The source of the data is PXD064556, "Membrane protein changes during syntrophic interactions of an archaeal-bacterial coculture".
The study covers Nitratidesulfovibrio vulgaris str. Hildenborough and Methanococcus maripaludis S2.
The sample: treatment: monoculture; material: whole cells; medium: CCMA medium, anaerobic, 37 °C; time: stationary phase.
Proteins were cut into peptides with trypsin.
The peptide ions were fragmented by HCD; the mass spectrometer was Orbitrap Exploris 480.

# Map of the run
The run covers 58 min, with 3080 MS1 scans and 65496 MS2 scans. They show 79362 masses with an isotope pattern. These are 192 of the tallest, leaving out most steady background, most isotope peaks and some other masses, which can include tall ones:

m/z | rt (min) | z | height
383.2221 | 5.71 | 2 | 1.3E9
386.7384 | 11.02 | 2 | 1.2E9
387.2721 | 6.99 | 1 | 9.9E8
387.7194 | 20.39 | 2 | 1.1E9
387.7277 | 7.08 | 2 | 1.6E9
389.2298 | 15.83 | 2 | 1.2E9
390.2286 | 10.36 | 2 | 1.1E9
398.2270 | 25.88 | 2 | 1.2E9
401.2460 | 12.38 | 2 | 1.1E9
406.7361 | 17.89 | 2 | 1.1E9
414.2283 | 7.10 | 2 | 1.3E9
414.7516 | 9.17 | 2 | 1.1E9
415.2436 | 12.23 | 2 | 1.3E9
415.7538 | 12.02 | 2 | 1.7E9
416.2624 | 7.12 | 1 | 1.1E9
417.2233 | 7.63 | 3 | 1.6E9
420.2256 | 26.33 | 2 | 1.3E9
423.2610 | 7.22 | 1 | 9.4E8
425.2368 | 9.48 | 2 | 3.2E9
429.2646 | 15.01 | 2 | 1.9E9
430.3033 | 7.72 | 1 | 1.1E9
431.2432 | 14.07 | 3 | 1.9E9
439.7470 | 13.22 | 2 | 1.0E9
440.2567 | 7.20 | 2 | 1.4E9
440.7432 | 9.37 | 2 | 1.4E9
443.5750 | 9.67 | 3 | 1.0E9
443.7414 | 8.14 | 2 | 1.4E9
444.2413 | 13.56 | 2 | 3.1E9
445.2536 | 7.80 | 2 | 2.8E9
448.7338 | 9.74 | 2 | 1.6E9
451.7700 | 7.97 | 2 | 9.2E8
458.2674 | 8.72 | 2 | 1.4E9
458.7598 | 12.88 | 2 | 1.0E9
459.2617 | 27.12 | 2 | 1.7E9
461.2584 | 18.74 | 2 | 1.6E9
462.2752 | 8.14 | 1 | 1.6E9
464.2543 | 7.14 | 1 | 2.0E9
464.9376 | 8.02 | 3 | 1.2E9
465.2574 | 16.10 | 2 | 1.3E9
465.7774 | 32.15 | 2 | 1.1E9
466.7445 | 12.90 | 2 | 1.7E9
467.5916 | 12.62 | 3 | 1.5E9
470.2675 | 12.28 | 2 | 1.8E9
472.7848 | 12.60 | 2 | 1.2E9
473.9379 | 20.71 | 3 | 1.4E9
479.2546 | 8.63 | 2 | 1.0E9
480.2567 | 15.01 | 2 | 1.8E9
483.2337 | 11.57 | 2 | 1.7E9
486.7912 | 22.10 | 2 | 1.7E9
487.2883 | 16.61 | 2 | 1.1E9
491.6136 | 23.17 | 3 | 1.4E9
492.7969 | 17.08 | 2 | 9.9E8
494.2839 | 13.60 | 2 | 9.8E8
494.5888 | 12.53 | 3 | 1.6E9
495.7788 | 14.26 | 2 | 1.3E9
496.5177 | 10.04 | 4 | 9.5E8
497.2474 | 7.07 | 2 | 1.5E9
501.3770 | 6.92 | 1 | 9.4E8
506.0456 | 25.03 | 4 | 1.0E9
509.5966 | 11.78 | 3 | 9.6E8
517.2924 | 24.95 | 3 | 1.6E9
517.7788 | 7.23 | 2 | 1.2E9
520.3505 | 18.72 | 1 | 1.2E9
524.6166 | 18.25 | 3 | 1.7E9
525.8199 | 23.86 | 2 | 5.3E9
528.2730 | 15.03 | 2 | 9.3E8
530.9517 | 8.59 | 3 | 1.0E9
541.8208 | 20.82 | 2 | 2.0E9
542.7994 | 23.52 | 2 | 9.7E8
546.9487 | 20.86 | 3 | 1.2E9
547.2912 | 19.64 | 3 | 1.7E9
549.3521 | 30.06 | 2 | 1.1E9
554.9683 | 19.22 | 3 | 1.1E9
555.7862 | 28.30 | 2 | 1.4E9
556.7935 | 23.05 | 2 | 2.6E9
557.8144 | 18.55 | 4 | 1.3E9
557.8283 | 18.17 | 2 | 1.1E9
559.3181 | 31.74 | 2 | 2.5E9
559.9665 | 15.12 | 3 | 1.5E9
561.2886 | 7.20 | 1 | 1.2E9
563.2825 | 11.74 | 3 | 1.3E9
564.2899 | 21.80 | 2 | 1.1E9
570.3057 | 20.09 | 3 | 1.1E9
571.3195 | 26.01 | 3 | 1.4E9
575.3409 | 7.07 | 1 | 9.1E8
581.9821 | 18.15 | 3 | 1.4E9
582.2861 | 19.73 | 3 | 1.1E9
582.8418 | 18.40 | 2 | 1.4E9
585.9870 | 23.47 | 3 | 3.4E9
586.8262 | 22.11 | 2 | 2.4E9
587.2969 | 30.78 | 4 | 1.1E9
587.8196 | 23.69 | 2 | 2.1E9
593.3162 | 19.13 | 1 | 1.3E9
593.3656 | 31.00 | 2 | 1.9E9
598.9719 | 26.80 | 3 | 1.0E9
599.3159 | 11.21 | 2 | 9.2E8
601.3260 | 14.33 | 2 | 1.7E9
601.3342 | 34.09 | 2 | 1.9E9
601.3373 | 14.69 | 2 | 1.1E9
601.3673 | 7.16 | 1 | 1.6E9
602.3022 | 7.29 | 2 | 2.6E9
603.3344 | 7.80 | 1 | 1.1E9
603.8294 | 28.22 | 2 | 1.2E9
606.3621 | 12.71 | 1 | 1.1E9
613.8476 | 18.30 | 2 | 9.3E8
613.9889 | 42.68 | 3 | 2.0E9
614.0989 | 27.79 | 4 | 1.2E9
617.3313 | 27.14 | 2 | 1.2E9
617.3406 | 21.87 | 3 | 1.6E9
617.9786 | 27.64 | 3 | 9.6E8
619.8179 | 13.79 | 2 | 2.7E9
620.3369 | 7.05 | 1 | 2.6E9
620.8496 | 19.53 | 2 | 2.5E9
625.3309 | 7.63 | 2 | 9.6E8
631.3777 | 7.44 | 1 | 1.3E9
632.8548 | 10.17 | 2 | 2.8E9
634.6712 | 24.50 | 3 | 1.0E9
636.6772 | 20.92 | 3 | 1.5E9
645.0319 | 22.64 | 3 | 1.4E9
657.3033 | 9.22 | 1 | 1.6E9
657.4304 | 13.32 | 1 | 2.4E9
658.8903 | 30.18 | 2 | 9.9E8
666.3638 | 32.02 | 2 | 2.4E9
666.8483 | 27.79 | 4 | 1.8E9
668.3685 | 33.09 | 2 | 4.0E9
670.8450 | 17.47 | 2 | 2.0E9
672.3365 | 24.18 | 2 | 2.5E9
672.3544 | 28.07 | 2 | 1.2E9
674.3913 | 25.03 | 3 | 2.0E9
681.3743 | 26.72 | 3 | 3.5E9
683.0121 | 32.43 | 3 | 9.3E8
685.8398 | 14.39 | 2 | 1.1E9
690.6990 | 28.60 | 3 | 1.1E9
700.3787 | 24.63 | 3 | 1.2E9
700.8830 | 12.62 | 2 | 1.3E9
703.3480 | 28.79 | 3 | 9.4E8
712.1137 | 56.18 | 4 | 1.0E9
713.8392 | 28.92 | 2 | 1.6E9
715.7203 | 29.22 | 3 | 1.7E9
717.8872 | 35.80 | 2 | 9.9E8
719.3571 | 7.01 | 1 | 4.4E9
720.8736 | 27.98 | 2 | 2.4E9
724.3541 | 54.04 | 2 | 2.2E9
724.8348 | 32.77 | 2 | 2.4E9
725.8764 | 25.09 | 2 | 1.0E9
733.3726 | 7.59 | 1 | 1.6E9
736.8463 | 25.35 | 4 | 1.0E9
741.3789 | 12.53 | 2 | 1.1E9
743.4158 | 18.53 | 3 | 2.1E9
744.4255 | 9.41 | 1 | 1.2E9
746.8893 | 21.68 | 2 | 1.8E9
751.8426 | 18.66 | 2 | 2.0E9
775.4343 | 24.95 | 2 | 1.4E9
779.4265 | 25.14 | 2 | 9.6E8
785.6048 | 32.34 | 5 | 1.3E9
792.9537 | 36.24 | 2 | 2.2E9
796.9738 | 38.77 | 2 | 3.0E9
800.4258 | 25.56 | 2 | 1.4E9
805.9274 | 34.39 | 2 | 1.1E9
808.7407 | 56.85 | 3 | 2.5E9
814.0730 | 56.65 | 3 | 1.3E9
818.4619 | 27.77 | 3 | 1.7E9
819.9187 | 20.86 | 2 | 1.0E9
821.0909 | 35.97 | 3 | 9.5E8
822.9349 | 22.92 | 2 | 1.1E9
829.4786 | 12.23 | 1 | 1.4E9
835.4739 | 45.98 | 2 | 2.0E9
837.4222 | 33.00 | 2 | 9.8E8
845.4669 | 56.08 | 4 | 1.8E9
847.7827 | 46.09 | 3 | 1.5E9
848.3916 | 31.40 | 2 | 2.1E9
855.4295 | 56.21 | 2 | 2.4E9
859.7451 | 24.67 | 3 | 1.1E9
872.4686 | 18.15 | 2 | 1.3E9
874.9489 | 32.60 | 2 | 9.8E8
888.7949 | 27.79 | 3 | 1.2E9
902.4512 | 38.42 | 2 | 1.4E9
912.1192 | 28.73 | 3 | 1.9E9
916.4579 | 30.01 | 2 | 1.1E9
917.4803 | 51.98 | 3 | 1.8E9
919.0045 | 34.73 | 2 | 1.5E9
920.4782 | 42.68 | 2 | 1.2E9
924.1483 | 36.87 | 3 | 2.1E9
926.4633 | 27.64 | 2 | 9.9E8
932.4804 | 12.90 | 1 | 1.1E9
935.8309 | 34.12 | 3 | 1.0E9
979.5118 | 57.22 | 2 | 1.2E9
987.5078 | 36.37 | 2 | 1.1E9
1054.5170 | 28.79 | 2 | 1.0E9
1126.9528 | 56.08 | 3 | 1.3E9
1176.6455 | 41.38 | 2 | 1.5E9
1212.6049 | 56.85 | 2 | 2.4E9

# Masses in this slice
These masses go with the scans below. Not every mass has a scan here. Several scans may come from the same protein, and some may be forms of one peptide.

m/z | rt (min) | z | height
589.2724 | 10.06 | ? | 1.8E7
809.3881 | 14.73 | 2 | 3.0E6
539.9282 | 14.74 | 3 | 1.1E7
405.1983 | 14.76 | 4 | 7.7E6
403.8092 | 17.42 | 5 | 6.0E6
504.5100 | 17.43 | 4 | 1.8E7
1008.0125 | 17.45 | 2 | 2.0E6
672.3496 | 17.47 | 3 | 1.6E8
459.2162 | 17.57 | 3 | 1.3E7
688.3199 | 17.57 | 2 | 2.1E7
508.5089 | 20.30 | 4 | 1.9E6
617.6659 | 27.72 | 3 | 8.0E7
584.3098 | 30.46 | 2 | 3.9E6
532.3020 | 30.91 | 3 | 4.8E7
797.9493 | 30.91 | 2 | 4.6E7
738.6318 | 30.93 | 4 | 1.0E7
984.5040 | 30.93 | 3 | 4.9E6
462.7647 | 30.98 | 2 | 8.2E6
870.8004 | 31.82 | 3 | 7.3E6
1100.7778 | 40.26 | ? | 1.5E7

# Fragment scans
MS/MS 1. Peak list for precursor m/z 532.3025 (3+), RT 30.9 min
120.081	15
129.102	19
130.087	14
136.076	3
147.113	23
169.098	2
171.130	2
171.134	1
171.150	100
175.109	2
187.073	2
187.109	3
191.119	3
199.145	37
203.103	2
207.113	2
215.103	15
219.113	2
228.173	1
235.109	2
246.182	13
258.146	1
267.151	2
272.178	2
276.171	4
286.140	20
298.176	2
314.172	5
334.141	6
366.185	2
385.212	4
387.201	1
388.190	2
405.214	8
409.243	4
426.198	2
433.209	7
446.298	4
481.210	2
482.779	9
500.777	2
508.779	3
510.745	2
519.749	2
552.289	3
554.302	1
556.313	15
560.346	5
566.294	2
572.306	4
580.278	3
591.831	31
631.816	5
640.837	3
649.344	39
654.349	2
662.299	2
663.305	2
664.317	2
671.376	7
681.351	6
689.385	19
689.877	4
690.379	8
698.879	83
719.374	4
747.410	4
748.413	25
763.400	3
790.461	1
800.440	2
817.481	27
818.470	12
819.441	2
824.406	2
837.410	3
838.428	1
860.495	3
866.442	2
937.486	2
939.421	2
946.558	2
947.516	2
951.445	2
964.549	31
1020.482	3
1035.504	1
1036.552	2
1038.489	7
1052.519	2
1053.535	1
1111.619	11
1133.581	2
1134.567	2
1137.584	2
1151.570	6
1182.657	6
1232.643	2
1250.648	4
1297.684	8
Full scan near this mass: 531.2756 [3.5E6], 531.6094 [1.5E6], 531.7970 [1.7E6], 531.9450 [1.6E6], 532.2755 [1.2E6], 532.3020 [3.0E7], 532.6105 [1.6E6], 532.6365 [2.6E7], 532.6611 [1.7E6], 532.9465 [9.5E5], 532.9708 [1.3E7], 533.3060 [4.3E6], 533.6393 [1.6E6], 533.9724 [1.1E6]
Peptide: VVVDAFFKENSLVK
P(correct): 99%
Source protein: DNA-directed RNA polymerase (rpoB2, Q6LXJ0)
Peak identities: [(120.08, "F immonium"), (129.10, "y1-H2O"), (130.09, "y1-NH3"), (147.11, "y1"), (171.15, "a2"), (187.07, "int. DA"), (187.11, "int. VD-CO"), (191.12, "int. AF-CO"), (199.15, "b2"), (215.10, "int. VD"), (219.11, "int. AF"), (228.17, "y2-H2O"), (246.18, "y2"), (258.15, "int. KE"), (276.17, "int. FK"), (286.14, "int. VDA"), (314.17, "int. VVD"), (334.14, "int. DAF"), (366.19, "int. AFF"), (385.21, "int. VVDA"), (387.20, "int. FKE-H2O"), (405.21, "int. FKE"), (409.24, "y7²⁺"), (433.21, "int. VDAF"), (446.30, "y4"), (481.21, "int. DAFF"), (482.78, "y8²⁺"), (556.31, "y9²⁺"), (560.35, "y5"), (566.29, "b10-H2O²⁺"), (591.83, "y10²⁺"), (640.84, "y11-NH3²⁺"), (649.34, "y11²⁺"), (671.38, "y6-H2O"), (689.39, "y6"), (689.88, "y12-H2O²⁺"), (698.88, "y12²⁺"), (748.41, "y13²⁺"), (817.48, "y7"), (947.52, "y8-NH3"), (964.55, "y8"), (1111.62, "y9"), (1182.66, "y10"), (1297.68, "y11")]

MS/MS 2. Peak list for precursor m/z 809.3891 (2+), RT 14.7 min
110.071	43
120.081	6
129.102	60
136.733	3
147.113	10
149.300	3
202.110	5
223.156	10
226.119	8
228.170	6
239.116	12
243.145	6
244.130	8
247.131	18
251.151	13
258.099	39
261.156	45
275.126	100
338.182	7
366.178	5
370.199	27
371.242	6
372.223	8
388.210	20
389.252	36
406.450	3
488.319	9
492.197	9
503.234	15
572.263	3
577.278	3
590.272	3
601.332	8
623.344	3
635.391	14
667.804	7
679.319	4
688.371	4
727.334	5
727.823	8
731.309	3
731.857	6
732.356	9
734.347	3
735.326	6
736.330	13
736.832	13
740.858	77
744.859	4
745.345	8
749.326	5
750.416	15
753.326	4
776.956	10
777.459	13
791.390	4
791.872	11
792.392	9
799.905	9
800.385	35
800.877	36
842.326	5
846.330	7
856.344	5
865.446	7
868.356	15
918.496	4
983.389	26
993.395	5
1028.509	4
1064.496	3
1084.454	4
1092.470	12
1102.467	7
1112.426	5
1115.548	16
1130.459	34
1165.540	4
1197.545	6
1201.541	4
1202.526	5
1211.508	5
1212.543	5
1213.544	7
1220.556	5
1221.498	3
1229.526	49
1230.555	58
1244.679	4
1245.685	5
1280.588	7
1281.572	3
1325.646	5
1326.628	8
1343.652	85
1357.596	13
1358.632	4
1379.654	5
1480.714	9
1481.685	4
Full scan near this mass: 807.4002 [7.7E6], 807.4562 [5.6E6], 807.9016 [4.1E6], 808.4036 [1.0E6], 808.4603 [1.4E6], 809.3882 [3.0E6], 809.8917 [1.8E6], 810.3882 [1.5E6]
Peptide: HHIDSYDDFVKNK
P(correct): 99%
Source protein: DNA-directed RNA polymerase (rpoB2, Q6LXJ0)
Peak identities: [(110.07, "H immonium"), (120.08, "F immonium"), (129.10, "y1-H2O"), (147.11, "y1"), (223.16, "int. HI-CO"), (228.17, "int. VK"), (243.15, "y2-H2O"), (244.13, "y2-NH3"), (247.13, "a2"), (251.15, "int. HI"), (261.16, "y2"), (275.13, "b2"), (366.18, "int. HID"), (370.20, "b3-H2O"), (371.24, "y3-H2O"), (372.22, "y3-NH3"), (388.21, "b3"), (389.25, "y3"), (488.32, "y4"), (492.20, "b8²⁺"), (503.23, "b4"), (572.26, "b5-H2O"), (590.27, "b5"), (635.39, "y5"), (679.32, "b11²⁺"), (727.33, "b12-H2O²⁺"), (727.82, "b12-NH3²⁺"), (731.86, "y12-H2O²⁺"), (732.36, "y12-NH3²⁺"), (735.33, "b6-H2O"), (736.33, "b12²⁺"), (736.83, "b12²⁺ 13C"), (740.86, "y12²⁺"), (750.42, "y6"), (753.33, "b6"), (800.39, "p-H2O²⁺"), (800.88, "p-NH3²⁺"), (865.45, "y7"), (868.36, "b7"), (983.39, "b8"), (1028.51, "y8"), (1102.47, "a9"), (1115.55, "y9"), (1130.46, "b9"), (1211.51, "b10-H2O"), (1212.54, "y10-H2O"), (1213.54, "y10-NH3"), (1229.53, "b10"), (1230.56, "y10"), (1325.65, "y11-H2O"), (1326.63, "y11-NH3"), (1343.65, "y11"), (1480.71, "y12")]

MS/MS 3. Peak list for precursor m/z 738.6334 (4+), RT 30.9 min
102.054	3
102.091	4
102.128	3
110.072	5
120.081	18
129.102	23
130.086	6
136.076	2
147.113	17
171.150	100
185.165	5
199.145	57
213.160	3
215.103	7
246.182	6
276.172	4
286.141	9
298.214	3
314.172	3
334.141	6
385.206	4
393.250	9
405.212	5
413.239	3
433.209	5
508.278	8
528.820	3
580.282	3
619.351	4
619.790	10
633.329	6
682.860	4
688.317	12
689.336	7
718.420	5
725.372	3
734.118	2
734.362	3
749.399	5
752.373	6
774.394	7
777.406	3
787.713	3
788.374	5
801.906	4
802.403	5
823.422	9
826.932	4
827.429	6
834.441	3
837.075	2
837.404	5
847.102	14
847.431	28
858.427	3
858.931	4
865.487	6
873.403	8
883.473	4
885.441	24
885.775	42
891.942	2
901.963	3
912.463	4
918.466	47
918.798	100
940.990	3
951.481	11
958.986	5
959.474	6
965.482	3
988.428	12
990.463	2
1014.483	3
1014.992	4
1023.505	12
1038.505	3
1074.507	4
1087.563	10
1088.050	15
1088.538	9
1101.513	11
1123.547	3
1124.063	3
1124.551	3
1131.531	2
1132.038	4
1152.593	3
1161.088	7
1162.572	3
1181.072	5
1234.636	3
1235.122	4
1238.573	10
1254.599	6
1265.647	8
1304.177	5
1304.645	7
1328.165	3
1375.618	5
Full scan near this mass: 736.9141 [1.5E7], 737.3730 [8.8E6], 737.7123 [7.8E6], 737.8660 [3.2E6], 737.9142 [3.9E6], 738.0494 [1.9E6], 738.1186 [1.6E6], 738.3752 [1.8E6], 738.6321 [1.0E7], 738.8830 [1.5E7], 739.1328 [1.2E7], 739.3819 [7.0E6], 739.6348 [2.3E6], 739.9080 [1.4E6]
Relative to scan 1, this peptide measures about 1356.62 Da heavier. Shared peaks include that scan's b2, y1 and y2. Moved by the same mass, divided by the ion's charge: scan 1's y7²⁺ to 1087.56 (y18²⁺ here), y8²⁺ to 1161.09 (y19²⁺ here), y9²⁺ to 1234.64 (y20²⁺ here).
Peptide: VVVDAFFKENSLVKHHIDSYDDFVK
P(correct): 99%
Source protein: DNA-directed RNA polymerase (rpoB2, Q6LXJ0)
Peak identities: [(102.05, "E immonium"), (110.07, "H immonium"), (120.08, "F immonium"), (129.10, "y1-H2O"), (130.09, "y1-NH3"), (136.08, "Y immonium"), (147.11, "y1"), (171.15, "a2"), (185.17, "int. LV-CO"), (199.15, "b2"), (213.16, "int. LV"), (215.10, "int. VD"), (246.18, "y2"), (276.17, "int. FK"), (286.14, "int. VDA"), (298.21, "b3"), (314.17, "int. VVD"), (334.14, "int. DAF"), (393.25, "y3"), (405.21, "int. FKE"), (413.24, "b4"), (433.21, "int. VDAF"), (508.28, "y4"), (619.79, "y10²⁺"), (688.32, "y11²⁺"), (725.37, "y18³⁺"), (734.12, "p-H2O⁴⁺"), (734.36, "p-NH3⁴⁺"), (752.37, "y12²⁺"), (774.39, "y19³⁺"), (801.91, "y13²⁺"), (802.40, "y13²⁺ 13C"), (823.42, "y20³⁺"), (847.10, "y21³⁺"), (847.43, "y21³⁺ 13C"), (873.40, "y7"), (885.44, "y22³⁺"), (885.78, "y22³⁺ 13C"), (901.96, "y15²⁺"), (918.47, "y23³⁺"), (918.80, "y23³⁺ 13C"), (951.48, "y24³⁺"), (958.99, "y16²⁺"), (988.43, "y8"), (1014.48, "y17-H2O²⁺"), (1014.99, "y17-NH3²⁺"), (1023.51, "y17²⁺"), (1087.56, "y18²⁺"), (1101.51, "y9"), (1161.09, "y19²⁺"), (1234.64, "y20²⁺"), (1238.57, "y10"), (1375.62, "y11")]

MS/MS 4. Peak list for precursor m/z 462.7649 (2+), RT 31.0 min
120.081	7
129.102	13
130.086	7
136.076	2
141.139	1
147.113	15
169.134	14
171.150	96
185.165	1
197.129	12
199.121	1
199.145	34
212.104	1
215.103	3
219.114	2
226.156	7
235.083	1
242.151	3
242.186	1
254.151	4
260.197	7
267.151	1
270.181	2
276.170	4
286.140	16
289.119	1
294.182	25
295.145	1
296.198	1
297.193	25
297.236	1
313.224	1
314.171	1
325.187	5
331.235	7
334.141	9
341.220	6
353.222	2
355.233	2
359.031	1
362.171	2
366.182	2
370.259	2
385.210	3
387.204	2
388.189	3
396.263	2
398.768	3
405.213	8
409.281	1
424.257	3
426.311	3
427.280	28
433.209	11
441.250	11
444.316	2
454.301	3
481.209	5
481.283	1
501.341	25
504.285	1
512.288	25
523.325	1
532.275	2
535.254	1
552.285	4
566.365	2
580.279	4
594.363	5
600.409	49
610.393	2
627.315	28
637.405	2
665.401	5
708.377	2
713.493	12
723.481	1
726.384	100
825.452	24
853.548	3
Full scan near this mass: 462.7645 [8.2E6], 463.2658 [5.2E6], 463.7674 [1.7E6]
Compared with scan 1, the neutral mass is about 670.37 Da lighter. Shared peaks include that scan's b2 and y1. Shifted by that mass: that scan's y8 to 294.18 (y2 here), y9 to 441.25 (y3 here), y10 to 512.29 (y4 here), y11 to 627.32 (y5 here).
Peptide: VVVDAFFK
P(correct): 99%
Source protein: DNA-directed RNA polymerase (rpoB2, Q6LXJ0)
Peak identities: [(120.08, "F immonium"), (129.10, "y1-H2O"), (130.09, "y1-NH3"), (147.11, "y1"), (171.15, "a2"), (199.15, "b2"), (215.10, "int. VD"), (219.11, "int. AF"), (267.15, "int. FF-CO"), (276.17, "y2-H2O"), (286.14, "int. VDA"), (294.18, "y2"), (295.15, "int. FF"), (314.17, "int. VVD"), (334.14, "int. DAF"), (366.18, "int. AFF"), (385.21, "int. VVDA"), (433.21, "int. VDAF"), (441.25, "y3"), (481.21, "int. DAFF"), (512.29, "y4"), (627.32, "y5"), (708.38, "y6-H2O"), (726.38, "y6"), (825.45, "y7")]

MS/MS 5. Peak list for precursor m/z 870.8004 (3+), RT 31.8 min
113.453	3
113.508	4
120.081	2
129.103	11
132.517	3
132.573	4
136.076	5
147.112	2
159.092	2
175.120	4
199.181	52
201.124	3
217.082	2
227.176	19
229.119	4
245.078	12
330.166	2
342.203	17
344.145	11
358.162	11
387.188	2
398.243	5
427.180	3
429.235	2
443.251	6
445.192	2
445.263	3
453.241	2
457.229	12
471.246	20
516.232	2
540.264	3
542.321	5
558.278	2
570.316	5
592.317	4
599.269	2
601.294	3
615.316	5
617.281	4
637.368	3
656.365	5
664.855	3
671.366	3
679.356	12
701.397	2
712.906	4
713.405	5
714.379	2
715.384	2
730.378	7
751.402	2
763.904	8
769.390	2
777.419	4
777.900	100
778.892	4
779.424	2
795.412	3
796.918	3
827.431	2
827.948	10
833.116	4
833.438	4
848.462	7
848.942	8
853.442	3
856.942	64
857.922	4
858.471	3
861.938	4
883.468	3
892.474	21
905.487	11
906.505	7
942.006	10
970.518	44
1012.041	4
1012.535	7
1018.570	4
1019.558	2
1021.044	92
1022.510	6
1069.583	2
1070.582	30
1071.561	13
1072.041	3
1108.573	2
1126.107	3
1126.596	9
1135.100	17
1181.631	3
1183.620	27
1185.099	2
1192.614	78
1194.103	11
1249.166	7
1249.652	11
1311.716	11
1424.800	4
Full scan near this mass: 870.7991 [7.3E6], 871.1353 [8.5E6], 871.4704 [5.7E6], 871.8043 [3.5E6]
Peptide: IIDEVTGVETEIKGGYKVSFGNVR
P(correct): 99%
Source protein: DNA-directed RNA polymerase (rpoB2, Q6LXJ0)
Peak identities: [(120.08, "F immonium"), (136.08, "Y immonium"), (175.12, "y1"), (199.18, "a2"), (201.12, "int. VT"), (217.08, "int. DE-CO"), (227.18, "b2"), (229.12, "int. ID"), (245.08, "int. DE"), (330.17, "int. EVT"), (342.20, "b3"), (344.15, "int. DEV"), (358.16, "int. IDE"), (387.19, "int. EVTG"), (443.25, "a4"), (445.19, "int. DEVT"), (453.24, "b4-H2O"), (457.23, "int. IDEV"), (471.25, "b4"), (542.32, "a5"), (570.32, "b5"), (592.32, "y5"), (656.37, "y12²⁺"), (671.37, "b6"), (679.36, "y6"), (712.91, "y13²⁺"), (713.41, "y13²⁺ 13C"), (714.38, "b13²⁺"), (777.42, "y14²⁺"), (795.41, "y22³⁺"), (827.95, "y15²⁺"), (883.47, "y16-H2O²⁺"), (892.47, "y16²⁺"), (942.01, "y17²⁺"), (970.52, "y18²⁺"), (1012.04, "y19-H2O²⁺"), (1012.54, "y19-NH3²⁺"), (1021.04, "y19²⁺"), (1069.58, "y9"), (1070.58, "y20²⁺"), (1126.11, "y21-H2O²⁺"), (1126.60, "y10"), (1135.10, "y21²⁺"), (1183.62, "y11"), (1192.61, "y22²⁺"), (1249.17, "y23²⁺"), (1311.72, "y12"), (1424.80, "y13")]
Probably mixed in: KMVEEIKPDFIVYIGPNPAAPGPK [z=3] - y1 147.11, y4 398.24, y7 637.37, b6 730.38, y9 848.46, y10 905.49, y11 1018.57, y12 1181.63

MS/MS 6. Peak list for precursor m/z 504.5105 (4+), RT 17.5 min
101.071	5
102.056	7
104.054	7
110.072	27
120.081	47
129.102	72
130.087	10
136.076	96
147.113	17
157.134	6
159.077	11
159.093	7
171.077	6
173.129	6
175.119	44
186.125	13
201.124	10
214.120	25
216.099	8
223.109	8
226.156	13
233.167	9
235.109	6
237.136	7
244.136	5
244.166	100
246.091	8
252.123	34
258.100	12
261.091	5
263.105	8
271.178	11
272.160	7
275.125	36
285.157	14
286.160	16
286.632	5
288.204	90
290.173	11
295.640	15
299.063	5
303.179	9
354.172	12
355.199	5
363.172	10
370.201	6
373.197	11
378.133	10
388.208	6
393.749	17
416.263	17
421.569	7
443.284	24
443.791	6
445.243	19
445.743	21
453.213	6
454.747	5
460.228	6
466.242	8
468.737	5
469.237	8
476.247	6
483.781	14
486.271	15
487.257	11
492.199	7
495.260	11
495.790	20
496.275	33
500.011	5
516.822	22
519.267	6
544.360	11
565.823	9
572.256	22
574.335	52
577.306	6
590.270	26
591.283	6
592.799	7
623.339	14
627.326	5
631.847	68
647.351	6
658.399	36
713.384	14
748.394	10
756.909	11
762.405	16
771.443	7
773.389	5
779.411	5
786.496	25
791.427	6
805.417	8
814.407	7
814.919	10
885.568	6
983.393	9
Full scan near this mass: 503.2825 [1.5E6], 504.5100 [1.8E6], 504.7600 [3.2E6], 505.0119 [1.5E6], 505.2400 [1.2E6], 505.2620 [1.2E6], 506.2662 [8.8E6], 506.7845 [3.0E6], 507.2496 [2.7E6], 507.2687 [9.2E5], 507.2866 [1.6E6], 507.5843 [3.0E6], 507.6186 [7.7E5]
Against scan 2, the neutral mass is about 397.25 Da heavier. Recurring here: that scan's b2, b3, b5, b8 and b8²⁺. Moved by the same mass: that scan's y1 to 544.36 (y4 here), y2 to 658.40 (y5 here), y3 to 786.50 (y6 here), y4 to 885.57 (y7 here).
Peptide: HHIDSYDDFVKNKIQR
P(correct): 99%
Source protein: DNA-directed RNA polymerase (rpoB2, Q6LXJ0)
Peak identities: [(101.07, "Q immonium"), (110.07, "H immonium"), (120.08, "F immonium"), (136.08, "Y immonium"), (175.12, "y1"), (235.11, "int. DF-CO"), (252.12, "b4²⁺"), (263.11, "int. DF"), (275.13, "b2"), (286.63, "b5-H2O²⁺"), (295.64, "b5²⁺"), (303.18, "y2"), (370.20, "b3-H2O"), (378.13, "int. DDF"), (388.21, "b3"), (393.75, "y6²⁺"), (416.26, "y3"), (421.57, "y10³⁺"), (443.28, "y7²⁺"), (453.21, "b11³⁺"), (492.20, "b8²⁺"), (500.01, "p-H2O⁴⁺"), (516.82, "y8²⁺"), (544.36, "y4"), (565.82, "y9-NH3²⁺"), (572.26, "b5-H2O"), (574.34, "y9²⁺"), (590.27, "b5"), (623.34, "y10-NH3²⁺"), (631.85, "y10²⁺"), (658.40, "y5"), (713.38, "y11²⁺"), (748.39, "y12-NH3²⁺"), (786.50, "y6"), (805.42, "y13-H2O²⁺"), (814.41, "y13²⁺"), (885.57, "y7"), (983.39, "b8")]

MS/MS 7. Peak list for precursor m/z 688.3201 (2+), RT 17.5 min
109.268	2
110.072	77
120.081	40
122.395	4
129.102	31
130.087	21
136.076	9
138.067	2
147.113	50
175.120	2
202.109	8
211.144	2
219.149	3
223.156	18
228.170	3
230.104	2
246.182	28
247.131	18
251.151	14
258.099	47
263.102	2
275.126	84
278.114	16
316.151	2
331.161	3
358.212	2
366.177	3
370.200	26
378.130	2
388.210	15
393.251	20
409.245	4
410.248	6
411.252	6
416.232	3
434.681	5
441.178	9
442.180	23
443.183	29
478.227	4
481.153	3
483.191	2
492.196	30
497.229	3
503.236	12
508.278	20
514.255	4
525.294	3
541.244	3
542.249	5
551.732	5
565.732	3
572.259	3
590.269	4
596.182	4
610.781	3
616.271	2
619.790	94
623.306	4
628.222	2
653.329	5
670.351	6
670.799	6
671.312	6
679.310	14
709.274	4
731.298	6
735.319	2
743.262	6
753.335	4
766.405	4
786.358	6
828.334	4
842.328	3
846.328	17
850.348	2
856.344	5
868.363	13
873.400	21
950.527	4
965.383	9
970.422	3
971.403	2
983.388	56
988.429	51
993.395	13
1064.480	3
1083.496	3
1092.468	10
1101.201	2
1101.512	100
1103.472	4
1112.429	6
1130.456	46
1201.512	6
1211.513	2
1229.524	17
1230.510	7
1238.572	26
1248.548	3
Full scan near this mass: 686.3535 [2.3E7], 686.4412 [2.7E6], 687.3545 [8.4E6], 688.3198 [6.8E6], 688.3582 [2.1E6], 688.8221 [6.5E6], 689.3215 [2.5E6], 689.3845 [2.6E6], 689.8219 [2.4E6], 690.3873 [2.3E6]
Compared with scan 2, this peptide measures about 242.14 Da lighter. Shared peaks include that scan's b5, b6, b7, b8, b8²⁺, b9, b10 and y1. Shifted by that mass: scan 2's y4 to 246.18 (y2 here), y5 to 393.25 (y3 here), y6 to 508.28 (y4 here), y7 to 623.31 (y5 here), y9 to 873.40 (y7 here).
Peptide: HHIDSYDDFVK
P(correct): 99%
Source protein: DNA-directed RNA polymerase (rpoB2, Q6LXJ0)
Peak identities: [(110.07, "H immonium"), (120.08, "F immonium"), (129.10, "y1-H2O"), (130.09, "y1-NH3"), (136.08, "Y immonium"), (147.11, "y1"), (223.16, "int. HI-CO"), (228.17, "y2-H2O"), (246.18, "y2"), (247.13, "a2"), (251.15, "int. HI"), (263.10, "int. DF"), (275.13, "b2"), (316.15, "int. IDS"), (366.18, "int. HID"), (370.20, "b3-H2O"), (378.13, "int. DDF"), (388.21, "b3"), (393.25, "y3"), (434.68, "b7²⁺"), (483.19, "b8-H2O²⁺"), (492.20, "b8²⁺"), (503.24, "b4"), (508.28, "y4"), (542.25, "y9-H2O²⁺"), (565.73, "b9²⁺"), (572.26, "b5-H2O"), (590.27, "b5"), (610.78, "y10-H2O²⁺"), (619.79, "y10²⁺"), (623.31, "y5"), (679.31, "p-H2O²⁺"), (735.32, "b6-H2O"), (753.34, "b6"), (850.35, "b7-H2O"), (868.36, "b7"), (873.40, "y7"), (965.38, "b8-H2O"), (970.42, "y8-H2O"), (971.40, "y8-NH3"), (983.39, "b8"), (988.43, "y8"), (1083.50, "y9-H2O"), (1101.51, "y9"), (1130.46, "b9"), (1211.51, "b10-H2O"), (1229.52, "b10"), (1238.57, "y10")]

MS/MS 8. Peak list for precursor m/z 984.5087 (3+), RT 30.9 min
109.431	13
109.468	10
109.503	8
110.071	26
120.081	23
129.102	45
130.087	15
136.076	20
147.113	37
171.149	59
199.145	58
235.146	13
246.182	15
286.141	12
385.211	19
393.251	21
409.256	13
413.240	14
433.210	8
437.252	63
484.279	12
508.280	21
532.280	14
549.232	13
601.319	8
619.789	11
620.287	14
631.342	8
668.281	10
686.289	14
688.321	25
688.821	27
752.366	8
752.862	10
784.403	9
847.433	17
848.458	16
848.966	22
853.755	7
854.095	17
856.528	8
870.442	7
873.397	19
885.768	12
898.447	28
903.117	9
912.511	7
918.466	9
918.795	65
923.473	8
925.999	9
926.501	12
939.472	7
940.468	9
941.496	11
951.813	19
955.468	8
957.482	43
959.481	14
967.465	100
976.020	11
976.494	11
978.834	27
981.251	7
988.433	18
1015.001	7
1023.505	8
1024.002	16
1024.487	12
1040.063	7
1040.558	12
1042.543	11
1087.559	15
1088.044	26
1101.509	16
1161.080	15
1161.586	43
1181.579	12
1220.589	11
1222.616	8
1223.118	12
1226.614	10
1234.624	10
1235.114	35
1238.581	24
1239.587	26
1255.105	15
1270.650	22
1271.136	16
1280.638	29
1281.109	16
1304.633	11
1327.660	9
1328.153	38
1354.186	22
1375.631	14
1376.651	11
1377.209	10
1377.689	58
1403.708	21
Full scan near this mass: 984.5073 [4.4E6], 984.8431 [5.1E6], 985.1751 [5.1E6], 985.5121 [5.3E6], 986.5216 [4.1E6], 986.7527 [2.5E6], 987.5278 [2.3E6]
The same neutral mass as scan 3, in a different charge state and at about the same time. Shared peaks include that scan's y11, y11²⁺, y12²⁺, y17²⁺, y18²⁺, y19²⁺, y20²⁺ and y23³⁺.
Peptide: VVVDAFFKENSLVKHHIDSYDDFVK
P(correct): 99%
Source protein: DNA-directed RNA polymerase (rpoB2, Q6LXJ0)
Peak identities: [(110.07, "H immonium"), (120.08, "F immonium"), (129.10, "y1-H2O"), (130.09, "y1-NH3"), (136.08, "Y immonium"), (147.11, "y1"), (171.15, "a2"), (199.15, "b2"), (246.18, "y2"), (286.14, "int. VDA"), (385.21, "int. VVDA"), (393.25, "y3"), (413.24, "b4"), (433.21, "int. VDAF"), (484.28, "b5"), (508.28, "y4"), (619.79, "y10²⁺"), (620.29, "y10²⁺ 13C"), (631.34, "b6"), (688.32, "y11²⁺"), (688.82, "y11²⁺ 13C"), (752.37, "y12²⁺"), (752.86, "y12²⁺ 13C"), (848.46, "b15-H2O²⁺"), (848.97, "b15-NH3²⁺"), (873.40, "y7"), (918.47, "y23³⁺"), (926.00, "b16²⁺"), (926.50, "b16²⁺ 13C"), (978.83, "p-NH3³⁺"), (988.43, "y8"), (1015.00, "y17-NH3²⁺"), (1023.51, "y17²⁺"), (1024.00, "y17²⁺ 13C"), (1040.06, "b18²⁺"), (1040.56, "b18²⁺ 13C"), (1087.56, "y18²⁺"), (1101.51, "y9"), (1161.08, "y19²⁺"), (1222.62, "b21²⁺"), (1223.12, "b21²⁺ 13C"), (1234.62, "y20²⁺"), (1238.58, "y10"), (1239.59, "y10 13C"), (1271.14, "b22-H2O²⁺"), (1327.66, "y22²⁺"), (1375.63, "y11"), (1377.21, "y23²⁺")]

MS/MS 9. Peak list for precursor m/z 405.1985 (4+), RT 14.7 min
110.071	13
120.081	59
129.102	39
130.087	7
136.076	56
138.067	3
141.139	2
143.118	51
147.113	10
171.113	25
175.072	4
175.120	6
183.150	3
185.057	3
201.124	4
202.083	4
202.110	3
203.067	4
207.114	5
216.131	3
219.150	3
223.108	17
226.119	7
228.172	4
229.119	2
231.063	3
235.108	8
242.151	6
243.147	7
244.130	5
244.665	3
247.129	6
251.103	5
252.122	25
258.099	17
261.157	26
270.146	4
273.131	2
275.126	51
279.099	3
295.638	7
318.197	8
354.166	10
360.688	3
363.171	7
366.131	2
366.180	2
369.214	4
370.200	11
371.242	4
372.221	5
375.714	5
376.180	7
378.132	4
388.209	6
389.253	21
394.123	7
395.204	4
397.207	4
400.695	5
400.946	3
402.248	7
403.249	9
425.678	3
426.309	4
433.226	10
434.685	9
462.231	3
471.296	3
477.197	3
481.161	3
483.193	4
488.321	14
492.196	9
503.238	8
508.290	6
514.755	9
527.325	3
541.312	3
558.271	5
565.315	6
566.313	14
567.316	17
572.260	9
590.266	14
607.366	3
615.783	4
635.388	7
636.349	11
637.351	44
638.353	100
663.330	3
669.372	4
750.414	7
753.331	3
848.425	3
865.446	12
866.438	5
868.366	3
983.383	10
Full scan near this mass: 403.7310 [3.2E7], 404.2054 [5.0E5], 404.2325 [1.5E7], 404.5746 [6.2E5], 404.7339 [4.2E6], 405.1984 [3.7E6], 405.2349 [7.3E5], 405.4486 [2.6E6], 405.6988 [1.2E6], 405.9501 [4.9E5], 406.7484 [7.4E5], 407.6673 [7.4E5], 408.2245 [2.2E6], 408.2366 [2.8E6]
The same neutral mass as scan 2, in a different charge state and at about the same time. Recurring here: that scan's b8²⁺, y1, y2, y3, y4, y5, y6 and y7.
Peptide: HHIDSYDDFVKNK
P(correct): 99%
Source protein: DNA-directed RNA polymerase (rpoB2, Q6LXJ0)
Peak identities: [(110.07, "H immonium"), (120.08, "F immonium"), (129.10, "y1-H2O"), (130.09, "y1-NH3"), (136.08, "Y immonium"), (138.07, "b2²⁺"), (147.11, "y1"), (175.07, "int. DS-CO"), (185.06, "int. DS-H2O"), (201.12, "int. ID-CO"), (203.07, "int. DS"), (223.11, "int. SY-CO"), (228.17, "int. VK"), (229.12, "int. ID"), (231.06, "int. DD"), (243.15, "y2-H2O"), (244.13, "y2-NH3"), (244.67, "y4²⁺"), (247.13, "a2"), (251.10, "int. SY"), (252.12, "b4²⁺"), (261.16, "y2"), (275.13, "b2"), (279.10, "int. YD"), (295.64, "b5²⁺"), (318.20, "y5²⁺"), (366.13, "int. DSY"), (366.18, "int. HID"), (370.20, "b3-H2O"), (371.24, "y3-H2O"), (372.22, "y3-NH3"), (375.71, "y6²⁺"), (378.13, "int. DDF"), (388.21, "b3"), (389.25, "y3"), (394.12, "int. YDD"), (400.70, "p-H2O⁴⁺"), (400.95, "p-NH3⁴⁺"), (425.68, "b7-H2O²⁺"), (433.23, "y7²⁺"), (434.69, "b7²⁺"), (471.30, "y4-NH3"), (477.20, "int. DDFV"), (481.16, "int. DSYD"), (483.19, "b8-H2O²⁺"), (488.32, "y4"), (492.20, "b8²⁺"), (503.24, "b4"), (514.76, "y8²⁺"), (558.27, "y9²⁺"), (572.26, "b5-H2O"), (590.27, "b5"), (615.78, "y10²⁺"), (635.39, "y5"), (663.33, "y11-H2O²⁺"), (750.41, "y6"), (753.33, "b6"), (848.43, "y7-NH3"), (865.45, "y7"), (868.37, "b7"), (983.38, "b8")]

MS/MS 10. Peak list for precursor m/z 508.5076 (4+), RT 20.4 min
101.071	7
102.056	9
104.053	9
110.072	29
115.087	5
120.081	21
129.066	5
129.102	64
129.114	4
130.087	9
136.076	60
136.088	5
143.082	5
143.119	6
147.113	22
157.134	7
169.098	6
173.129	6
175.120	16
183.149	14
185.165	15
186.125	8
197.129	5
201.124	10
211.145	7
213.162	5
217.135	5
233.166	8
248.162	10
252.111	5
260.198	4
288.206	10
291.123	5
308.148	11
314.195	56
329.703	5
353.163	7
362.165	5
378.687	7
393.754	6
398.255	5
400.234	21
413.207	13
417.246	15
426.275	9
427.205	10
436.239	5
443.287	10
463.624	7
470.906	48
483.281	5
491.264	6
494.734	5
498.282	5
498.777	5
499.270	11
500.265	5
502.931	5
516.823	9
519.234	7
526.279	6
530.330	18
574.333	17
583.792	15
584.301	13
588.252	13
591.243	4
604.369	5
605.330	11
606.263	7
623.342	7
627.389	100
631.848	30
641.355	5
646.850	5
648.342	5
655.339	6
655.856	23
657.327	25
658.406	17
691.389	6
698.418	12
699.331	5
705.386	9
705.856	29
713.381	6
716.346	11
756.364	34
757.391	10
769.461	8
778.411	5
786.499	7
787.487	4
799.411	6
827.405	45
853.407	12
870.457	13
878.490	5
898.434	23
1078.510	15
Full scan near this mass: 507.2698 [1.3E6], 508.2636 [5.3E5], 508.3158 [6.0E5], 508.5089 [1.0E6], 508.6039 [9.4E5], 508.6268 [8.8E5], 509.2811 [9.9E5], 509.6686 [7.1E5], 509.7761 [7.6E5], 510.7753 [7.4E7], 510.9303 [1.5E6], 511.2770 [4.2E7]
Peptide: HH(+15.99)IDSYDDFVKNKIQR
P(correct): 40%
Alternatives: H(+15.99)HIDSYDDFVKNKIQR, 35%
The peaks do not settle the modification site.
Source protein: DNA-directed RNA polymerase (rpoB2, Q6LXJ0), if the peptide is right
Peak identities under the best match: [(101.07, "Q immonium"), (110.07, "H immonium"), (120.08, "F immonium"), (129.11, "R immonium"), (136.08, "Y immonium"), (175.12, "y1"), (291.12, "b2"), (329.70, "y5²⁺"), (393.75, "y6²⁺"), (398.26, "y3-H2O"), (443.29, "y7²⁺"), (516.82, "y8²⁺"), (519.23, "b4"), (574.33, "y9²⁺"), (588.25, "b5-H2O"), (606.26, "b5"), (623.34, "y10-NH3²⁺"), (631.85, "y10²⁺"), (658.41, "y5"), (713.38, "y11²⁺"), (769.46, "y6-NH3"), (786.50, "y6")]

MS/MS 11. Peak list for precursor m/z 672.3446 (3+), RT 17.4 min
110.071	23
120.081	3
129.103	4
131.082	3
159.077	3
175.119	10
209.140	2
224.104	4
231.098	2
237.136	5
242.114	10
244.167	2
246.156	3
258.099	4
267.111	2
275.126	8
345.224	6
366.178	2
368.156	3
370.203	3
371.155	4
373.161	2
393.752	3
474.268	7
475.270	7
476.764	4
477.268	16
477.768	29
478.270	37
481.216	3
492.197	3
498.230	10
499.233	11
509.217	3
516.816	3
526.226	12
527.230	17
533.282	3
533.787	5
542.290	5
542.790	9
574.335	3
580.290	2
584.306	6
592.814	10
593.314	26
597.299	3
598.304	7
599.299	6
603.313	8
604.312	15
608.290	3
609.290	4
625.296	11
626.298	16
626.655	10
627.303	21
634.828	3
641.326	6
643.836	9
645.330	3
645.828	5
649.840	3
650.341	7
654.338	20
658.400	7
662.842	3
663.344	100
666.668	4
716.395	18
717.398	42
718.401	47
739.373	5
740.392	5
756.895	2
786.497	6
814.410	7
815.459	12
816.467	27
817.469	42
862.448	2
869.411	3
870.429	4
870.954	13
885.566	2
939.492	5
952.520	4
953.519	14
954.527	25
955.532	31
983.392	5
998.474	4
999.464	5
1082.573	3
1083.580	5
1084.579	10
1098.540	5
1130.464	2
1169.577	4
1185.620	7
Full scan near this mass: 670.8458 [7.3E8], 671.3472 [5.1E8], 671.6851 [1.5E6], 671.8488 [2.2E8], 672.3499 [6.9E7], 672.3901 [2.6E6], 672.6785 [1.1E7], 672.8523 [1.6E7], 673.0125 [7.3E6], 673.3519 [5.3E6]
Same neutral mass as scan 6, at another charge and at about the same time. Shared peaks include that scan's y1, y5, y6, y6²⁺, y7, y8²⁺, y9²⁺ and y13²⁺.
Peptide: HHIDSYDDFVKNKIQR
P(correct): 90%
Source protein: DNA-directed RNA polymerase (rpoB2, Q6LXJ0)
Peak identities: [(110.07, "H immonium"), (120.08, "F immonium"), (175.12, "y1"), (275.13, "b2"), (370.20, "b3-H2O"), (393.75, "y6²⁺"), (492.20, "b8²⁺"), (516.82, "y8²⁺"), (574.34, "y9²⁺"), (626.66, "y15³⁺"), (658.40, "y5"), (666.67, "p-NH3³⁺"), (756.90, "y12²⁺"), (786.50, "y6"), (814.41, "y13²⁺"), (870.95, "y14²⁺"), (885.57, "y7"), (983.39, "b8"), (1130.46, "b9")]
Probably mixed in: GTTEHVIEEVAR [z=2] - b2 159.08, y2 246.16, y3 345.22, y4 474.27, b5 526.23, y5 603.31, b6 625.30, y6 716.40, y7 815.46, y8 952.52

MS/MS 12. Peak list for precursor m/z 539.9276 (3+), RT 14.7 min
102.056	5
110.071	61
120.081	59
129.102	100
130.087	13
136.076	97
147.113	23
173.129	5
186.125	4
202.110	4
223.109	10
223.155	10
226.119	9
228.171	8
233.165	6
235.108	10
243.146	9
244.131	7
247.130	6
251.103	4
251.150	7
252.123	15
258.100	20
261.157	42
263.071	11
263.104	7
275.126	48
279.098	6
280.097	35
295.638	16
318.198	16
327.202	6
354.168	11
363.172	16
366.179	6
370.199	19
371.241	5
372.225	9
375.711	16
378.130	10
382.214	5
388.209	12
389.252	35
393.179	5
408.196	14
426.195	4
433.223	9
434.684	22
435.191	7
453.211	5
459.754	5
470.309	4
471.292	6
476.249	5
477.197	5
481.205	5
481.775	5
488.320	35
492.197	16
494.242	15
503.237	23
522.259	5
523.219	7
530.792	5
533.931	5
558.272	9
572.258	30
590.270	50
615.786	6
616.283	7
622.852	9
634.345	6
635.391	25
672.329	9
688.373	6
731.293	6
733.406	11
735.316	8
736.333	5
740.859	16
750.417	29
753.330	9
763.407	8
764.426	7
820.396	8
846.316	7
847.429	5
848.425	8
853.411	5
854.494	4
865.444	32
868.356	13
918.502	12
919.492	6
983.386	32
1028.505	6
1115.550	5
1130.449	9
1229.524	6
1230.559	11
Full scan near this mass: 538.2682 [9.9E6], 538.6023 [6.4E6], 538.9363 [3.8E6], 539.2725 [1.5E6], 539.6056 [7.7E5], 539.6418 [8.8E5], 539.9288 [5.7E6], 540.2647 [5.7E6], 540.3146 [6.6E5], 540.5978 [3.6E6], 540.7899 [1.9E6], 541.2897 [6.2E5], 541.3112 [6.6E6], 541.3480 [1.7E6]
Same neutral mass as scan 2, in a different charge state and at about the same time. Recurring here: scan 2's y3, y4, y5, y6, y7, y8, y10 and y12²⁺.
Peptide: HHIDSYDDFVKNK
P(correct): 99%
Source protein: DNA-directed RNA polymerase (rpoB2, Q6LXJ0)
Peak identities: [(110.07, "H immonium"), (120.08, "F immonium"), (129.10, "y1-H2O"), (130.09, "y1-NH3"), (136.08, "Y immonium"), (147.11, "y1"), (223.11, "int. SY-CO"), (223.16, "int. HI-CO"), (228.17, "int. VK"), (235.11, "int. DF-CO"), (243.15, "y2-H2O"), (244.13, "y2-NH3"), (247.13, "a2"), (251.10, "int. SY"), (251.15, "int. HI"), (252.12, "b4²⁺"), (261.16, "y2"), (263.10, "int. DF"), (275.13, "b2"), (279.10, "int. YD"), (295.64, "b5²⁺"), (318.20, "y5²⁺"), (366.18, "int. HID"), (370.20, "b3-H2O"), (371.24, "y3-H2O"), (372.23, "y3-NH3"), (375.71, "y6²⁺"), (378.13, "int. DDF"), (388.21, "b3"), (389.25, "y3"), (433.22, "y7²⁺"), (434.68, "b7²⁺"), (453.21, "int. HIDS"), (470.31, "y4-H2O"), (471.29, "y4-NH3"), (477.20, "int. DDFV"), (488.32, "y4"), (492.20, "b8²⁺"), (494.24, "y12³⁺"), (503.24, "b4"), (558.27, "y9²⁺"), (572.26, "b5-H2O"), (590.27, "b5"), (615.79, "y10²⁺"), (616.28, "y10²⁺ 13C"), (635.39, "y5"), (672.33, "y11²⁺"), (735.32, "b6-H2O"), (736.33, "b12²⁺"), (740.86, "y12²⁺"), (750.42, "y6"), (753.33, "b6"), (847.43, "y7-H2O"), (865.44, "y7"), (868.36, "b7"), (983.39, "b8"), (1028.51, "y8"), (1130.45, "b9"), (1229.52, "b10"), (1230.56, "y10")]

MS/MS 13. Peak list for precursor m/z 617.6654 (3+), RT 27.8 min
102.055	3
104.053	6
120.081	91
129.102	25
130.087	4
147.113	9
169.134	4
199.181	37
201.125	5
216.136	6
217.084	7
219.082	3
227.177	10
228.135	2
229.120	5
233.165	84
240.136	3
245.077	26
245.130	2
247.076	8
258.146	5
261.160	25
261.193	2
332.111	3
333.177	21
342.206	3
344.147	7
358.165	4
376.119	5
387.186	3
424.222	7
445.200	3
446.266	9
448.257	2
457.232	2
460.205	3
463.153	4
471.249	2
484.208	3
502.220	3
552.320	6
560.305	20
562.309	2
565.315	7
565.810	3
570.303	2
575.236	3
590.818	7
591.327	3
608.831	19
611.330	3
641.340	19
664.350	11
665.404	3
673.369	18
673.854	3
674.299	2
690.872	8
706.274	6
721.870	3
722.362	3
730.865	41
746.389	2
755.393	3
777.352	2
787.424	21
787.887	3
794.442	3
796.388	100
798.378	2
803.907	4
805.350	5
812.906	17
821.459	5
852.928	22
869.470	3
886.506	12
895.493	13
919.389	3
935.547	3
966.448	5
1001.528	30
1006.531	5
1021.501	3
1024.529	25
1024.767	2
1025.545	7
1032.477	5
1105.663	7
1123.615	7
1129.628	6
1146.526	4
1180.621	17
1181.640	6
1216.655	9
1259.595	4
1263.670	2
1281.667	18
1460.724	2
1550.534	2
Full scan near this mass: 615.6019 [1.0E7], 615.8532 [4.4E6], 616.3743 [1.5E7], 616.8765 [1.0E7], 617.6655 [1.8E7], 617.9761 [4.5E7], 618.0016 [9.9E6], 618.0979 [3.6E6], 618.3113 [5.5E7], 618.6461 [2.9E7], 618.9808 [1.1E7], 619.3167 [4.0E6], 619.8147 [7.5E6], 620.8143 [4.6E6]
Compared with scan 5, the neutral mass is about 759.41 Da lighter. The peaks in common include scan 5's b2, b3, b4 and b5. Shifted by that mass, divided by the ion's charge: that scan's y11 to 424.22 (y4 here), y12 to 552.32 (y5 here), y13 to 665.40 (y6 here), y15²⁺ to 448.26 (y8²⁺ here), y17²⁺ to 562.31 (y10²⁺ here).
Peptide: IIDEVTGVETEIKGGYK
P(correct): 99%
Source protein: DNA-directed RNA polymerase (rpoB2, Q6LXJ0)
Peak identities: [(102.06, "E immonium"), (129.10, "y1-H2O"), (130.09, "y1-NH3"), (147.11, "y1"), (199.18, "a2"), (227.18, "b2"), (240.14, "int. VTG-H2O"), (258.15, "int. VTG"), (342.21, "b3"), (344.15, "int. DEV"), (358.17, "int. IDE"), (387.19, "int. EVTG"), (424.22, "y4"), (448.26, "y8²⁺"), (457.23, "int. IDEV"), (471.25, "b4"), (552.32, "y5"), (562.31, "y10²⁺"), (570.30, "b5"), (590.82, "y11²⁺"), (641.34, "y12²⁺"), (665.40, "y6"), (690.87, "y13²⁺"), (746.39, "y14-H2O²⁺"), (755.39, "y14²⁺"), (794.44, "y7"), (803.91, "y15-H2O²⁺"), (812.91, "y15²⁺"), (852.93, "b16²⁺"), (895.49, "y8"), (1006.53, "y9-H2O"), (1024.53, "y9"), (1123.62, "y10"), (1180.62, "y11"), (1263.67, "y12-H2O"), (1281.67, "y12")]
Probably mixed in: FLMDESKDVNINIGEK [z=3] - b2 261.16, y3 333.18, y4 446.27, y5 560.31, y8 886.51, y9 1001.53, y10 1129.63, y11 1216.66, y13 1460.72

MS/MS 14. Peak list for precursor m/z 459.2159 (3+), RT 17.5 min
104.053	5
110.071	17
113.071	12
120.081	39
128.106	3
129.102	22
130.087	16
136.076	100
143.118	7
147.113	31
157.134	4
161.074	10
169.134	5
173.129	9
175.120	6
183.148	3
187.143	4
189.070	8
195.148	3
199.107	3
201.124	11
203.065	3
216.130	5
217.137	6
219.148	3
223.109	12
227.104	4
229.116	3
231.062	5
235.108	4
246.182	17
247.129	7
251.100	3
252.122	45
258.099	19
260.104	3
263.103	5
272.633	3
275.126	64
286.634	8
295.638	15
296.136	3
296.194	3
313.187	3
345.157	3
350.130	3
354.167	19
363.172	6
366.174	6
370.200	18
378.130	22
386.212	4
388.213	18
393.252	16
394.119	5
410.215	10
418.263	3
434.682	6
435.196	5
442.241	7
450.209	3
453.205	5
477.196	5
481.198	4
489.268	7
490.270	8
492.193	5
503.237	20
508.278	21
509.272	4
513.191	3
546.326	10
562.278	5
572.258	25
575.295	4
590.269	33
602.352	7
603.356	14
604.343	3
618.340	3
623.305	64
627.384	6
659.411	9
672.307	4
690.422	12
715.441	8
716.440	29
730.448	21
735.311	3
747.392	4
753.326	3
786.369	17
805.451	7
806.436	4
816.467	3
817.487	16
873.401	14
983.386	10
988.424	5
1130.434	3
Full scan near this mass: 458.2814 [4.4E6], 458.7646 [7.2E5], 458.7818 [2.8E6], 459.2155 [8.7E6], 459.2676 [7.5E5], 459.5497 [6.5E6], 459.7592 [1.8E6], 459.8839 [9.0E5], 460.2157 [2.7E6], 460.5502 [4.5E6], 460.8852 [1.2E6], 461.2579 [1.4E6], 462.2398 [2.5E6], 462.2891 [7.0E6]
Same neutral mass as scan 7, at another charge and at about the same time. Shared peaks include scan 7's b8²⁺, y1, y2, y3, y4, y5, y7 and y8.
Peptide: HHIDSYDDFVK
P(correct): 99%
Source protein: DNA-directed RNA polymerase (rpoB2, Q6LXJ0)
Peak identities: [(110.07, "H immonium"), (120.08, "F immonium"), (129.10, "y1-H2O"), (130.09, "y1-NH3"), (136.08, "Y immonium"), (147.11, "y1"), (201.12, "int. ID-CO"), (203.07, "int. DS"), (229.12, "int. ID"), (231.06, "int. DD"), (235.11, "int. DF-CO"), (246.18, "y2"), (247.13, "a2"), (252.12, "b4²⁺"), (263.10, "int. DF"), (275.13, "b2"), (286.63, "b5-H2O²⁺"), (295.64, "b5²⁺"), (370.20, "b3-H2O"), (378.13, "int. DDF"), (388.21, "b3"), (393.25, "y3"), (434.68, "b7²⁺"), (477.20, "int. DDFV"), (490.27, "y4-H2O"), (492.19, "b8²⁺"), (503.24, "b4"), (508.28, "y4"), (562.28, "a5"), (572.26, "b5-H2O"), (590.27, "b5"), (623.31, "y5"), (753.33, "b6"), (786.37, "y6"), (873.40, "y7"), (983.39, "b8"), (988.42, "y8")]

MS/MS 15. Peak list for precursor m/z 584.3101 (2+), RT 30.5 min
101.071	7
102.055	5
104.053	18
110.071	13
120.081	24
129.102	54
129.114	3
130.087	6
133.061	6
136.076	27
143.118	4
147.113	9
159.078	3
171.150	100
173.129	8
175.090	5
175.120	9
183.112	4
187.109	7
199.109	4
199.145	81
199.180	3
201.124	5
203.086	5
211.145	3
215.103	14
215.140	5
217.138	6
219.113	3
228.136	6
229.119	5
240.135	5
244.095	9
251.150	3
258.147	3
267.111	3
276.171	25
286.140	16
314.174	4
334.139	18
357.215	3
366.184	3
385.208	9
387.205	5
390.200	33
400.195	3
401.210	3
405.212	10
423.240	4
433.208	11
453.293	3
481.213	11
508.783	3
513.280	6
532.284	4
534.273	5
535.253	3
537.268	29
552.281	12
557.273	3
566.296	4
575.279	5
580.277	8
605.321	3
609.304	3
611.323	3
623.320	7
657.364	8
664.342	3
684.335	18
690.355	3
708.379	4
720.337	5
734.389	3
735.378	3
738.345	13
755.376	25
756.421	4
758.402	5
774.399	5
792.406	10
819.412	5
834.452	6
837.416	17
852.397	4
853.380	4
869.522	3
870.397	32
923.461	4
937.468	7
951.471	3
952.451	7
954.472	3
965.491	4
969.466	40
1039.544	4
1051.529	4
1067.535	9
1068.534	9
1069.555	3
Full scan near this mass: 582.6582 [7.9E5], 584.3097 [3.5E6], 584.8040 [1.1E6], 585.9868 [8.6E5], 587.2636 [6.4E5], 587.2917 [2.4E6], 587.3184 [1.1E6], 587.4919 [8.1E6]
Against scan 4, this peptide measures about 243.09 Da heavier. The peaks in common include scan 4's b2. Shifted by that mass: scan 4's y1 to 390.20 (y3 here), y2 to 537.27 (y4 here), y3 to 684.34 (y5 here), y4 to 755.38 (y6 here), y5 to 870.40 (y7 here).
Peptide: VVVDAFFKEN
P(correct): 99%
Source protein: DNA-directed RNA polymerase (rpoB2, Q6LXJ0)
Peak identities: [(102.06, "E immonium"), (120.08, "F immonium"), (133.06, "y1"), (171.15, "a2"), (187.11, "int. VD-CO"), (199.15, "b2"), (215.10, "int. VD"), (219.11, "int. AF"), (240.14, "int. KE-H2O"), (244.10, "y2-H2O"), (258.15, "int. KE"), (276.17, "int. FK"), (286.14, "int. VDA"), (314.17, "int. VVD"), (334.14, "int. DAF"), (366.18, "int. AFF"), (385.21, "int. VVDA"), (387.21, "int. FKE-H2O"), (390.20, "y3"), (405.21, "int. FKE"), (423.24, "int. FFK"), (433.21, "int. VDAF"), (481.21, "int. DAFF"), (537.27, "y4"), (552.28, "int. FFKE"), (684.34, "y5"), (738.35, "y6-NH3"), (755.38, "y6"), (852.40, "y7-H2O"), (853.38, "y7-NH3"), (870.40, "y7"), (951.47, "y8-H2O"), (952.45, "y8-NH3"), (969.47, "y8"), (1068.53, "y9")]

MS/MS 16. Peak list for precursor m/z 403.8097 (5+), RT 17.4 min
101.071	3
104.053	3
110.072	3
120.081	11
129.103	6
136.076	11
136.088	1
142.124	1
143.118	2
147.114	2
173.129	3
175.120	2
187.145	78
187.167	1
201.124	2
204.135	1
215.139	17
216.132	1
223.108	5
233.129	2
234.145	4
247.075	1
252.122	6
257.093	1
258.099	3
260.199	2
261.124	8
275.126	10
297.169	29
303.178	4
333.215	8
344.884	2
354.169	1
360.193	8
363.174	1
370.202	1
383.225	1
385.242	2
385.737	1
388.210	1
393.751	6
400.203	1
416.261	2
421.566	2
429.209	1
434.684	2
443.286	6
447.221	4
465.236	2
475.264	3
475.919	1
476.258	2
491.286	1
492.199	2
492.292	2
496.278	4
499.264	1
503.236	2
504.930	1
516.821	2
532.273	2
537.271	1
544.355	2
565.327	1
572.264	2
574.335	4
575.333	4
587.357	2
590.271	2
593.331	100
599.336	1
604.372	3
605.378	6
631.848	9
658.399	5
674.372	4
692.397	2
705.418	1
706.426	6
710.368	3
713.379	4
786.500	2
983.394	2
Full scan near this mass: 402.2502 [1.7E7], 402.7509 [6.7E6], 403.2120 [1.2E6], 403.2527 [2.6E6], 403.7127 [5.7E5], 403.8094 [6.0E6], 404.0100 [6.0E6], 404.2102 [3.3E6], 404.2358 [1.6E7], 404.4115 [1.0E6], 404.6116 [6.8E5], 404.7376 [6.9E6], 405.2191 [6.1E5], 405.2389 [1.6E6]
Same neutral mass as scan 11, at another charge and at about the same time. Recurring here: that scan's b8, b8²⁺, y1, y5, y6, y6²⁺, y8²⁺ and y9²⁺.
Peptide: HHIDSYDDFVKNKIQR
P(correct): 99%
Source protein: DNA-directed RNA polymerase (rpoB2, Q6LXJ0)
Peak identities: [(101.07, "Q immonium"), (110.07, "H immonium"), (120.08, "F immonium"), (136.08, "Y immonium"), (175.12, "y1"), (252.12, "b4²⁺"), (275.13, "b2"), (303.18, "y2"), (344.88, "y8³⁺"), (370.20, "b3-H2O"), (383.23, "y9³⁺"), (385.24, "y6-NH3²⁺"), (388.21, "b3"), (393.75, "y6²⁺"), (400.20, "p-H2O⁵⁺"), (416.26, "y3"), (421.57, "y10³⁺"), (434.68, "b7²⁺"), (443.29, "y7²⁺"), (475.92, "y11³⁺"), (476.26, "y11³⁺ 13C"), (492.20, "b8²⁺"), (503.24, "b4"), (504.93, "y12³⁺"), (516.82, "y8²⁺"), (544.36, "y4"), (565.33, "y9-H2O²⁺"), (572.26, "b5-H2O"), (574.34, "y9²⁺"), (590.27, "b5"), (631.85, "y10²⁺"), (658.40, "y5"), (713.38, "y11²⁺"), (786.50, "y6"), (983.39, "b8")]

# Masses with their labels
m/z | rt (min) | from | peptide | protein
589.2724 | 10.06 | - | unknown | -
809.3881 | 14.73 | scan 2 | HHIDSYDDFVKNK | rpoB2
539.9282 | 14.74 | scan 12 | HHIDSYDDFVKNK | rpoB2
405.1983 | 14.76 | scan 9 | HHIDSYDDFVKNK | rpoB2
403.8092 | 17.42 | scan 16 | HHIDSYDDFVKNKIQR | rpoB2
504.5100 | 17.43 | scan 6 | HHIDSYDDFVKNKIQR | rpoB2
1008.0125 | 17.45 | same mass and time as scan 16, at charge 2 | HHIDSYDDFVKNKIQR | rpoB2
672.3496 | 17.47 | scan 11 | HHIDSYDDFVKNKIQR | rpoB2
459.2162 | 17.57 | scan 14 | HHIDSYDDFVK | rpoB2
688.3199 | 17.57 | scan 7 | HHIDSYDDFVK | rpoB2
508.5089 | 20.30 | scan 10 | HH(+15.99)IDSYDDFVKNKIQR (only a guess) | rpoB2, if the peptide is right
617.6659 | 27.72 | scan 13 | IIDEVTGVETEIKGGYK | rpoB2
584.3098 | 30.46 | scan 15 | VVVDAFFKEN | rpoB2
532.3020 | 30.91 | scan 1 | VVVDAFFKENSLVK | rpoB2
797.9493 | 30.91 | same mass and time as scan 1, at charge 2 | VVVDAFFKENSLVK | rpoB2
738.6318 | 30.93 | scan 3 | VVVDAFFKENSLVKHHIDSYDDFVK | rpoB2
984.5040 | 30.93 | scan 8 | VVVDAFFKENSLVKHHIDSYDDFVK | rpoB2
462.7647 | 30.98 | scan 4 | VVVDAFFK | rpoB2
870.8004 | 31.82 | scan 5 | IIDEVTGVETEIKGGYKVSFGNVR | rpoB2
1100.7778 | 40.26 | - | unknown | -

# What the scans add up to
- Scans 1, 2, 3, 4, 5, 6, 7, 8, 9, 11, 12, 13, 14, 15 and 16: 9 peptides of DNA-directed RNA polymerase (rpoB2, Q6LXJ0). These scans cover residues 5-58 of its 499 residues. Scan 10 may belong here too.